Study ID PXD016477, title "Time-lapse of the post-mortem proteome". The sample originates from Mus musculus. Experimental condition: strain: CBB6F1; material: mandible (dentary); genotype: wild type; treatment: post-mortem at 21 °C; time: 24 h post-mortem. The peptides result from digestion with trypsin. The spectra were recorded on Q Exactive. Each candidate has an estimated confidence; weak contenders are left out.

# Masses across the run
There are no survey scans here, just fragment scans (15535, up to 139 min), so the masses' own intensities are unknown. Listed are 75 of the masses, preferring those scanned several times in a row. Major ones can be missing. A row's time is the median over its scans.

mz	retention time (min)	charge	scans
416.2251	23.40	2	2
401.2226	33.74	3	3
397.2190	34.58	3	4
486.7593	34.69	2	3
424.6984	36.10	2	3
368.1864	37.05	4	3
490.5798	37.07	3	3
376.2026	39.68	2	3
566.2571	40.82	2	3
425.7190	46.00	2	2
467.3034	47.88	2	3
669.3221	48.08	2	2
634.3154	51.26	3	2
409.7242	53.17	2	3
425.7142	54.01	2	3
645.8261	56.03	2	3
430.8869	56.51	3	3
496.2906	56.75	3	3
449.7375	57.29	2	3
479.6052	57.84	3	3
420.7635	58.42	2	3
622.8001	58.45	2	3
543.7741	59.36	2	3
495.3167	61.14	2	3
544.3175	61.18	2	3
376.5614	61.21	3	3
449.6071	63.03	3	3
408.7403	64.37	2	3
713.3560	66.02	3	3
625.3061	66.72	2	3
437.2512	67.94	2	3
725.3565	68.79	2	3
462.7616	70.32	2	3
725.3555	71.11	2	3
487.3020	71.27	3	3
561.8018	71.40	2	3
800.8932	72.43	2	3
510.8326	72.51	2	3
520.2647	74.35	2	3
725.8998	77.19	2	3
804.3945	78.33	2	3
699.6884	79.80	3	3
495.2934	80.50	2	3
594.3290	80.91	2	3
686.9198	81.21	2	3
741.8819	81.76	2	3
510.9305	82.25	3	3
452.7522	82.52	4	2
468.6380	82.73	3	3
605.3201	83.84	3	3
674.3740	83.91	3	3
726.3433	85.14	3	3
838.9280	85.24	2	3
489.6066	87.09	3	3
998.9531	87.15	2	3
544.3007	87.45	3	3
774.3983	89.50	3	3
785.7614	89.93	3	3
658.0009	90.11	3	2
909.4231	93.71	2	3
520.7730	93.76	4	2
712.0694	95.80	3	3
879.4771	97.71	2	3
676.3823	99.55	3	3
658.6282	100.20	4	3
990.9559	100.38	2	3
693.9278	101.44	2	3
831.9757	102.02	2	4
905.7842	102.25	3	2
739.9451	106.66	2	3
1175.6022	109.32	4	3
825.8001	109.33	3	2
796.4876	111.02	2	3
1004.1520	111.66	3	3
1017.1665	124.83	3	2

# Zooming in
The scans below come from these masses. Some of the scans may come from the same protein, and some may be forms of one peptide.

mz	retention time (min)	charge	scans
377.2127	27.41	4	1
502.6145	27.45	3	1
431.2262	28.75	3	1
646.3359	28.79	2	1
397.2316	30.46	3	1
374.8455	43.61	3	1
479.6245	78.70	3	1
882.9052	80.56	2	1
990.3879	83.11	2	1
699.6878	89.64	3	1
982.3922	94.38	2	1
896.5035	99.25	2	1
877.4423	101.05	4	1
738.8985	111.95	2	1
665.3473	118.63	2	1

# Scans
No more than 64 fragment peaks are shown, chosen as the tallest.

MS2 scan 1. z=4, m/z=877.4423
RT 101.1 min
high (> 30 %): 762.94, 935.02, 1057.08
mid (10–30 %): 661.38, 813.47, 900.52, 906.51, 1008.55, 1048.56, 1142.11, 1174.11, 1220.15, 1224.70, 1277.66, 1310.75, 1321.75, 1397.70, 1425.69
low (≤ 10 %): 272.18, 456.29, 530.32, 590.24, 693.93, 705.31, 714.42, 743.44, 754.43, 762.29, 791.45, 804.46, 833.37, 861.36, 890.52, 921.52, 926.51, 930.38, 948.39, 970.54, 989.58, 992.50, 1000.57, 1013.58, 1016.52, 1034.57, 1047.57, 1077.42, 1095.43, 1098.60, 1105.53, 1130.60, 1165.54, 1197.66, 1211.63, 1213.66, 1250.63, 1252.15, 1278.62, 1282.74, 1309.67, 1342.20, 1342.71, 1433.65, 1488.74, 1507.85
Interpreted peaks: [(456.29, "y4"), (714.42, "y13++"), (762.94, "y14++"), (813.47, "y15++"), (906.51, "y16++"), (935.02, "y17++"), (1008.55, "y18++"), (1057.08, "y19++"), (1130.60, "y20++"), (1174.11, "y21++"), (1252.15, "y23++"), (1309.67, "y24++"), (1507.85, "y14-NH3"), (754.43, "y14-NH3++"), (804.46, "y15-H2O++"), (926.51, "y17-NH3++"), (1048.56, "y19-NH3++"), (1098.60, "y20-CH4SO++"), (1142.11, "y21-CH4SO++"), (1220.15, "y23-CH4SO++"), (272.18, "a2"), (590.24, "internal PAEYE")]
Assignment: WLPAEYEDGVSM(ox)PFGWTPGVNRNGFKVPLAR
Est. probability: 0.90
Next best: -

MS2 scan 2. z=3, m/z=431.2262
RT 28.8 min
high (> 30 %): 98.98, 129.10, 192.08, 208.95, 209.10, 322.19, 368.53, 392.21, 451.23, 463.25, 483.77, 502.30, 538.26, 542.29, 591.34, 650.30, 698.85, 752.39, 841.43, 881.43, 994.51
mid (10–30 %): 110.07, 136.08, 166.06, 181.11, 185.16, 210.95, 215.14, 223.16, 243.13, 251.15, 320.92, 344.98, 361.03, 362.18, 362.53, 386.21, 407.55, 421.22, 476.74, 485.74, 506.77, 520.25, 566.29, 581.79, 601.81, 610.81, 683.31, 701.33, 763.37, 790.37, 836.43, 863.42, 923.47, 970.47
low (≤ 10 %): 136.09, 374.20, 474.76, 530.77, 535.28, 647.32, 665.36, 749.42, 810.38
Interpreted peaks: -
Assignment: no peptide assigned

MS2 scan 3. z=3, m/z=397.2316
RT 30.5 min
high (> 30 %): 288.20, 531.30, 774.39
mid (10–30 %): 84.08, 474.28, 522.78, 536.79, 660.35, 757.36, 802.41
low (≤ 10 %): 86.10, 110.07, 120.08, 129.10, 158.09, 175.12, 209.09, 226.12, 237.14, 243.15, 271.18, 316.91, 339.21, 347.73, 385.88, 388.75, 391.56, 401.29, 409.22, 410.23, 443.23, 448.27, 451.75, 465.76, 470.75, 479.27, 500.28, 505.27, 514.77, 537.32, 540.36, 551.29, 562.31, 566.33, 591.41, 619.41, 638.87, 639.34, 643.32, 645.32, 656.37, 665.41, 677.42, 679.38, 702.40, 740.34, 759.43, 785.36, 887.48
Interpreted peaks: [(175.12, "y1"), (288.20, "y2"), (500.28, "y4"), (410.23, "y6++"), (474.28, "y7++"), (531.30, "y8++"), (243.15, "b2"), (451.75, "b7++"), (158.09, "y1-NH3"), (271.18, "y2-NH3"), (465.76, "y7-NH3++"), (522.78, "y8-NH3++"), (226.12, "b2-NH3"), (443.23, "b7-NH3++"), (391.56, "prec-NH3+++"), (448.27, "internal KYR"), (84.08, "K-NH3 immonium"), (86.10, "L/I immonium")]
Assignment: KNKYRPDLR
Est. probability: 0.99
Next best: -

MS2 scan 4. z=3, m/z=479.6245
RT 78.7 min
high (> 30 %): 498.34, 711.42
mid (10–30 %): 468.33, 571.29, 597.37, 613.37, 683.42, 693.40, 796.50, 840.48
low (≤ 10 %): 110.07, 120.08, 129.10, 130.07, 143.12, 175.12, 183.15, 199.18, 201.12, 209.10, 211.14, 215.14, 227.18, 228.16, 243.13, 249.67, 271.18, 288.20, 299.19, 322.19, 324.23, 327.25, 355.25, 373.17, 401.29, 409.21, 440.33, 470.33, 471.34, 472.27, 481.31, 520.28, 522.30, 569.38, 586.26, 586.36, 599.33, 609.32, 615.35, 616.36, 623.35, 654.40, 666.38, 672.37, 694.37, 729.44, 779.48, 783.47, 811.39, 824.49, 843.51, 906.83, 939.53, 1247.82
Interpreted peaks: [(175.12, "y1"), (288.20, "y2"), (401.29, "y3"), (498.34, "y4"), (249.67, "y4++"), (613.37, "y5"), (783.47, "y7"), (355.25, "b3"), (468.33, "b4"), (597.37, "b5"), (299.19, "b5++"), (654.40, "b6"), (711.42, "b7"), (939.53, "b9"), (271.18, "y2-NH3"), (481.31, "y4-NH3"), (120.08, "b2-NH3++"), (327.25, "a3"), (440.33, "a4"), (569.38, "a5"), (683.42, "a7"), (183.15, "internal PI-CO"), (199.18, "internal IL-CO"), (211.14, "internal PI"), (215.14, "internal LE-CO"), (227.18, "internal IL"), (243.13, "internal LE"), (324.23, "internal PIL")]
Assignment: RVVLEGGIDPILR
Est. probability: 0.99
Next best: -

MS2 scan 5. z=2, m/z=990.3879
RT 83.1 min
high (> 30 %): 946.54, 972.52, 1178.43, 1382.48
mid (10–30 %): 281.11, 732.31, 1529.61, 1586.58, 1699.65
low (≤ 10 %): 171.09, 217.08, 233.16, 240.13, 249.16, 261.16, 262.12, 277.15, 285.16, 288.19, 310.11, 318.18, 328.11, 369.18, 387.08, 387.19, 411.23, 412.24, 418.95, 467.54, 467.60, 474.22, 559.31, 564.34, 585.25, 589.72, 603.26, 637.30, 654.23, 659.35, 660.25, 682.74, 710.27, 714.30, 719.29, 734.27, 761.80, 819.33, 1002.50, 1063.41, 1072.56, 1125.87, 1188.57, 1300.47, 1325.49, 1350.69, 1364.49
Interpreted peaks: [(281.11, "y2"), (387.19, "b3"), (474.22, "b4"), (603.26, "b5"), (732.31, "b6"), (819.33, "b7"), (1063.41, "b9"), (1178.43, "b10"), (589.72, "b10++"), (1382.48, "b12"), (1586.58, "b14"), (1699.65, "b15"), (637.30, "y6-H2O"), (240.13, "b2-H2O"), (369.18, "b3-H2O"), (585.25, "b5-H2O"), (714.30, "b6-H2O"), (654.23, "b11-H2O++"), (1364.49, "b12-H2O"), (682.74, "b12-H2O++"), (217.08, "internal ES"), (233.16, "internal LF-CO"), (261.16, "internal LF"), (262.12, "internal GFG"), (318.18, "internal FGL")]
Assignment: KEESEESEDDM(ox)GFGLFD
Est. probability: 0.99
Next best: -

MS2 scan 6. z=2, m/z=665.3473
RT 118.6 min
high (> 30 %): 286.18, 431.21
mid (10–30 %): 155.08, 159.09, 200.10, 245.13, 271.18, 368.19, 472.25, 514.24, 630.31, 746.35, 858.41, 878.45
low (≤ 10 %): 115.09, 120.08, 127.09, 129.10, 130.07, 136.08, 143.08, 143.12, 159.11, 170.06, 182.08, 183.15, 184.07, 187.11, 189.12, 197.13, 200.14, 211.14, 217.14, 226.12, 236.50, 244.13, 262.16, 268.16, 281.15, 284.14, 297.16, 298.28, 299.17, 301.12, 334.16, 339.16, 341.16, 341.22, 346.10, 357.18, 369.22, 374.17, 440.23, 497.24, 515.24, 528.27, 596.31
Interpreted peaks: [(189.12, "y2"), (286.18, "y3"), (472.25, "y4"), (143.08, "b2"), (200.10, "b3"), (299.17, "b4"), (268.16, "y3-H2O"), (368.19, "b5-H2O"), (596.31, "b7-H2O"), (115.09, "a2"), (271.18, "a4"), (127.09, "internal PG-CO"), (155.08, "internal PG"), (159.11, "internal VS-CO"), (187.11, "internal VS"), (217.14, "internal PF-CO"), (226.12, "internal GVS-H2O"), (244.13, "internal GVS"), (245.13, "internal PF"), (284.14, "internal WP"), (334.16, "internal FW"), (341.16, "internal WPG"), (374.17, "internal EPF"), (431.21, "internal PFW"), (120.08, "F immonium"), (159.09, "W immonium")]
Assignment: AAGVSVEPFWPGL
Est. probability: 0.99
Next best: -

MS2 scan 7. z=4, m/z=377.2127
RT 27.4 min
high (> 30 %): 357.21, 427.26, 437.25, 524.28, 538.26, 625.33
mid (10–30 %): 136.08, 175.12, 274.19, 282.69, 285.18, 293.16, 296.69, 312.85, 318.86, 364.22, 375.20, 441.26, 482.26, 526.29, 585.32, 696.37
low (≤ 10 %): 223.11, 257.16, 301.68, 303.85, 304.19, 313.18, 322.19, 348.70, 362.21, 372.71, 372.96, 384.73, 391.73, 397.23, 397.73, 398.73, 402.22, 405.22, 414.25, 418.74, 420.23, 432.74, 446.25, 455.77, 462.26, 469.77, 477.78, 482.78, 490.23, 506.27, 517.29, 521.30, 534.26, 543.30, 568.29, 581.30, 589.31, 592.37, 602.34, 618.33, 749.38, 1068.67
Interpreted peaks: [(175.12, "y1"), (274.19, "y2"), (437.25, "y3"), (524.28, "y4"), (625.33, "y5"), (696.37, "y6"), (585.32, "b5"), (293.16, "b5++"), (357.21, "b6++"), (441.26, "b8++"), (257.16, "y2-NH3"), (506.27, "y4-H2O"), (568.29, "b5-NH3"), (348.70, "b6-NH3++"), (397.23, "b7-NH3++"), (432.74, "b8-NH3++"), (482.78, "b9-H2O++"), (526.29, "b10-H2O++"), (372.71, "prec-H2O++++"), (136.08, "Y immonium"), (372.96, "prec-H2O++++ isotope")]
Assignment: RSGQRKPATSYVR
Est. probability: 0.99
Next best: -

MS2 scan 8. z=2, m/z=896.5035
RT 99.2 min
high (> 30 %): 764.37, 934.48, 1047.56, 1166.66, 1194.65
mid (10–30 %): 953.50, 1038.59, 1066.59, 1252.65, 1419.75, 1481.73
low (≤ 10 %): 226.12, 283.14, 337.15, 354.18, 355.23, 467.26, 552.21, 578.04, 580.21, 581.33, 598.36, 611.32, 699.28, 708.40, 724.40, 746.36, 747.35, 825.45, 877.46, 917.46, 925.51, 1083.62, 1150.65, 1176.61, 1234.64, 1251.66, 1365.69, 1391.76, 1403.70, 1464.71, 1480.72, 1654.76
Interpreted peaks: [(598.36, "y5"), (611.32, "b5"), (724.40, "b6"), (825.45, "b7"), (953.50, "b8"), (1066.59, "b9"), (1194.65, "b10"), (1419.75, "b12"), (355.23, "y3-H2O"), (581.33, "y5-NH3"), (925.51, "a8"), (1038.59, "a9"), (1166.66, "a10"), (1391.76, "a12"), (354.18, "internal QPQ"), (467.26, "internal QIQP")]
Assignment: LRPEDITQIQPQQLL
Est. probability: 0.99
Next best: -

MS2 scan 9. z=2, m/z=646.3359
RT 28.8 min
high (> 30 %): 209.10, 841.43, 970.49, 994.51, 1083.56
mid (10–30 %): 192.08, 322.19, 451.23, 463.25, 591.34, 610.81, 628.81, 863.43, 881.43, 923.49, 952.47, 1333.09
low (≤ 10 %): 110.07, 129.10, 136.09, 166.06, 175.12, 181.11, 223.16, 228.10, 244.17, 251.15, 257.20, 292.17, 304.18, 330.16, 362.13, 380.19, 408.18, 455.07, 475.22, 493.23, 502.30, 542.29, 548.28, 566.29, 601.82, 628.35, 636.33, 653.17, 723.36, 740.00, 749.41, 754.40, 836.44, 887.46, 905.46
Interpreted peaks: -
Assignment: not identified

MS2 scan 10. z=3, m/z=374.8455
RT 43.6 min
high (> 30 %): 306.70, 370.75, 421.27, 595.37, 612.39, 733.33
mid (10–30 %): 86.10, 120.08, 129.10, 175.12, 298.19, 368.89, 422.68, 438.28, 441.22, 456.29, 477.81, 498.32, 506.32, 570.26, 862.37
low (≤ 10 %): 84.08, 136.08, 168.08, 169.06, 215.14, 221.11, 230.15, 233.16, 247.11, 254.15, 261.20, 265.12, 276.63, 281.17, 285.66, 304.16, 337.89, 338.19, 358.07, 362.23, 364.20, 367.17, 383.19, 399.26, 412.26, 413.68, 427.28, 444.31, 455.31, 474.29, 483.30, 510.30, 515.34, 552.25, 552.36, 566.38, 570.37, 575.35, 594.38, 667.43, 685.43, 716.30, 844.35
Interpreted peaks: [(175.12, "y1"), (304.16, "y2"), (441.22, "y3"), (221.11, "y3++"), (570.26, "y4"), (733.33, "y5"), (367.17, "y5++"), (862.37, "y6"), (552.25, "y4-H2O"), (276.63, "y4-H2O++"), (716.30, "y5-NH3"), (844.35, "y6-H2O"), (422.68, "y6-H2O++"), (233.16, "a2"), (86.10, "L/I immonium"), (120.08, "F immonium"), (136.08, "Y immonium")]
Assignment: FIEYEHER
Est. probability: 0.99
Next best: -

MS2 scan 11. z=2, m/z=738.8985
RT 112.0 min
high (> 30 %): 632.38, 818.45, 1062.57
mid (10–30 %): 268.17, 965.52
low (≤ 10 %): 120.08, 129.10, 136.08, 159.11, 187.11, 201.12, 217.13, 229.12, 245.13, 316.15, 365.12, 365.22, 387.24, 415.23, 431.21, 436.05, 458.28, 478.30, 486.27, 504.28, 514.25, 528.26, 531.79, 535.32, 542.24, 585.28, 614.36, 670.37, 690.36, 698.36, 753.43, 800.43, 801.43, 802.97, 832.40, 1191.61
Interpreted peaks: [(365.22, "y3"), (478.30, "y4"), (535.32, "y5"), (632.38, "y6"), (818.45, "y7"), (965.52, "y8"), (1062.57, "y9"), (531.79, "y9++"), (1191.61, "y10"), (187.11, "b2"), (129.10, "y1-H2O"), (201.12, "y2-NH3"), (801.43, "y7-NH3"), (268.17, "b3-H2O"), (217.13, "internal PF-CO"), (229.12, "internal VE"), (245.13, "internal PF"), (316.15, "internal SVE"), (415.23, "internal PGLF"), (431.21, "internal PFW"), (486.27, "internal PGLFA"), (528.26, "internal PFWP"), (585.28, "internal PFWPG"), (698.36, "internal PFWPGL"), (120.08, "F immonium")]
Assignment: VSVEPFWPGLFAK
Est. probability: 0.99
Next best: -

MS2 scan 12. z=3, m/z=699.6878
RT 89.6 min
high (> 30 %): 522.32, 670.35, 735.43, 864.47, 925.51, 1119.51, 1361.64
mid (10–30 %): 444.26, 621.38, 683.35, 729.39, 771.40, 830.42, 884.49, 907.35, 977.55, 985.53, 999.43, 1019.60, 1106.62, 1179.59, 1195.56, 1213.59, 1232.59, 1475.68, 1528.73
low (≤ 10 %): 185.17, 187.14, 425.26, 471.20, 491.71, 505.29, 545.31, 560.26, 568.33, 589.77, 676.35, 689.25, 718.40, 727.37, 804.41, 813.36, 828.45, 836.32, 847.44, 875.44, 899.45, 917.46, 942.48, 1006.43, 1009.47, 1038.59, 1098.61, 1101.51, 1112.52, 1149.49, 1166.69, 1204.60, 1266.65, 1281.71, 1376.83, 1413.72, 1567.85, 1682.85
Interpreted peaks: [(444.26, "y4"), (670.35, "y6"), (771.40, "y7"), (884.49, "y8"), (985.53, "y9"), (1098.61, "y10"), (999.43, "b8"), (1112.52, "b9"), (491.71, "b8-NH3++"), (1195.56, "b10-H2O")]
Assignment: WGQFLDHDITLTPEPATR
Est. probability: 0.90
Next best: -

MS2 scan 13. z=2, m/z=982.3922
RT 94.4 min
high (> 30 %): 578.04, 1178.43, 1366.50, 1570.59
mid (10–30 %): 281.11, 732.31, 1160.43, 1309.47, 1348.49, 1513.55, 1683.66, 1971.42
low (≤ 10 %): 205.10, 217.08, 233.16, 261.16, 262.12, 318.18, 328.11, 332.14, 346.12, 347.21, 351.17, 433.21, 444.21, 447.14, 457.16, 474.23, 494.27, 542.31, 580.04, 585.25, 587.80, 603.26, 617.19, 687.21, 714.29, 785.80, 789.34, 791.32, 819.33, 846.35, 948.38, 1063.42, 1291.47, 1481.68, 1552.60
Relative to scan 5, this peptide measures about 15.99 Da lighter. Shared peaks include that scan's b4, b5, b6, b7, b9, b10 and y2. Shifted by that mass: that scan's b12 to 1366.50, b14 to 1570.59, b15 to 1683.66.
Interpreted peaks: [(281.11, "y2"), (474.23, "b4"), (603.26, "b5"), (732.31, "b6"), (819.33, "b7"), (948.38, "b8"), (1063.42, "b9"), (1178.43, "b10"), (1309.47, "b11"), (1366.50, "b12"), (1513.55, "b13"), (1570.59, "b14"), (785.80, "b14++"), (1683.66, "b15"), (433.21, "y4-H2O"), (585.25, "b5-H2O"), (714.29, "b6-H2O"), (1160.43, "b10-H2O"), (1291.47, "b11-H2O"), (1348.49, "b12-H2O"), (1552.60, "b14-H2O"), (205.10, "internal GF"), (217.08, "internal ES"), (233.16, "internal LF-CO"), (261.16, "internal LF"), (262.12, "internal GFG"), (318.18, "internal FGL"), (328.11, "internal EES-H2O"), (346.12, "internal EES"), (447.14, "internal SEDD")]
Assignment: KEESEESEDDMGFGLFD
Est. probability: 0.99
Next best: -

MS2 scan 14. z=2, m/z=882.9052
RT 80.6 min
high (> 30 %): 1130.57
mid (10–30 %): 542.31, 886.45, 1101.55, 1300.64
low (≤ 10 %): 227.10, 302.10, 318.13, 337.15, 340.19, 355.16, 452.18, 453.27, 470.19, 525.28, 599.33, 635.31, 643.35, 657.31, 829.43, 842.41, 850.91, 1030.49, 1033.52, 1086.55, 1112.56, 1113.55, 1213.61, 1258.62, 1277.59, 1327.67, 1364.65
Interpreted peaks: [(542.31, "y5"), (643.35, "y6"), (829.43, "y7"), (886.45, "y8"), (1033.52, "y9"), (1130.57, "y10"), (1364.65, "y12"), (302.10, "b3"), (525.28, "y5-NH3"), (1112.56, "y10-H2O"), (1113.55, "y10-NH3"), (1213.61, "y11-CH4SO"), (1300.64, "y12-CH4SO"), (470.19, "b5-H2O"), (850.91, "prec-CH4SO++")]
Assignment: EDGVSM(ox)PFGWTPGVNR
Est. probability: 0.99
Next best: -

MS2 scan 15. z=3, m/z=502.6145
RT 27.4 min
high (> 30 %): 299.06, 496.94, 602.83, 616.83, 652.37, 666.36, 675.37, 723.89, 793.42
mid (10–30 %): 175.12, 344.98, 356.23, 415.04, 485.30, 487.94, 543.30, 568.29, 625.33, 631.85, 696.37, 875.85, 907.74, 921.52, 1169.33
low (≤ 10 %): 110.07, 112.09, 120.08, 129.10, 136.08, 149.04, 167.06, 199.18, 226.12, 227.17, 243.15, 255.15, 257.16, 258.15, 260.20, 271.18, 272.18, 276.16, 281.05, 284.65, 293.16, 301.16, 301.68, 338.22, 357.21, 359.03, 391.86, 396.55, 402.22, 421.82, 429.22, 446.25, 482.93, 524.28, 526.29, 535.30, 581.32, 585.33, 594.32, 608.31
Same neutral mass as scan 7, in a different charge state and at about the same time. Shared peaks include scan 7's b5, b5++, b6++, y1, y4, y5 and y6.
Interpreted peaks: [(175.12, "y1"), (524.28, "y4"), (625.33, "y5"), (696.37, "y6"), (793.42, "y7"), (921.52, "y8"), (631.85, "y11++"), (675.37, "y12++"), (301.16, "b3"), (429.22, "b4"), (585.33, "b5"), (293.16, "b5++"), (357.21, "b6++"), (535.30, "b10++"), (616.83, "b11++"), (666.36, "b12++"), (257.16, "y2-NH3"), (568.29, "b5-NH3"), (284.65, "b5-NH3++"), (526.29, "b10-H2O++"), (496.94, "prec-NH3+++"), (112.09, "R-NH3 immonium"), (136.08, "Y immonium")]
Assignment: RSGQRKPATSYVR
Est. probability: 0.99
Next best: -

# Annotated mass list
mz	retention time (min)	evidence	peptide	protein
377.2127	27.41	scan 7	RSGQRKPATSYVR	Rpl28
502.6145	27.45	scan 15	RSGQRKPATSYVR	Rpl28
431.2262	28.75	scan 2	not assigned	-
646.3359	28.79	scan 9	not assigned	-
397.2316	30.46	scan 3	KNKYRPDLR	Rpl28
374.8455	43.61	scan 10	FIEYEHER	Snrnp70
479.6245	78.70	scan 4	RVVLEGGIDPILR	Mpo
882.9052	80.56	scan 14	EDGVSM(ox)PFGWTPGVNR	Mpo
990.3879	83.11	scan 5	KEESEESEDDM(ox)GFGLFD	Rplp1
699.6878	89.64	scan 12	WGQFLDHDITLTPEPATR	Mpo
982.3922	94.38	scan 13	KEESEESEDDMGFGLFD	Rplp1
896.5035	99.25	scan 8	LRPEDITQIQPQQLL	Itgb1
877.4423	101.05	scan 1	WLPAEYEDGVSM(ox)PFGWTPGVNRNGFKVPLAR	Mpo
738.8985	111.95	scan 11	VSVEPFWPGLFAK	Rplp1
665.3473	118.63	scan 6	AAGVSVEPFWPGL	Rplp1

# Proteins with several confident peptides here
- Scans 1, 4, 12 and 14: 4 peptides of Myeloperoxidase (Mpo, P11247). These scans cover residues 172-202, 229-246 and 510-522 of its 718 residues.
- Scans 3, 7 and 15: 2 peptides of Large ribosomal subunit protein eL28 (Rpl28, P41105). These scans cover residues 67-79 and 99-107 of its 137 residues.
- Scans 5, 6, 11 and 13: 3 peptides of Large ribosomal subunit protein P1 (Rplp1, P47955). These scans cover residues 34-49 and 98-114 of its 114 residues.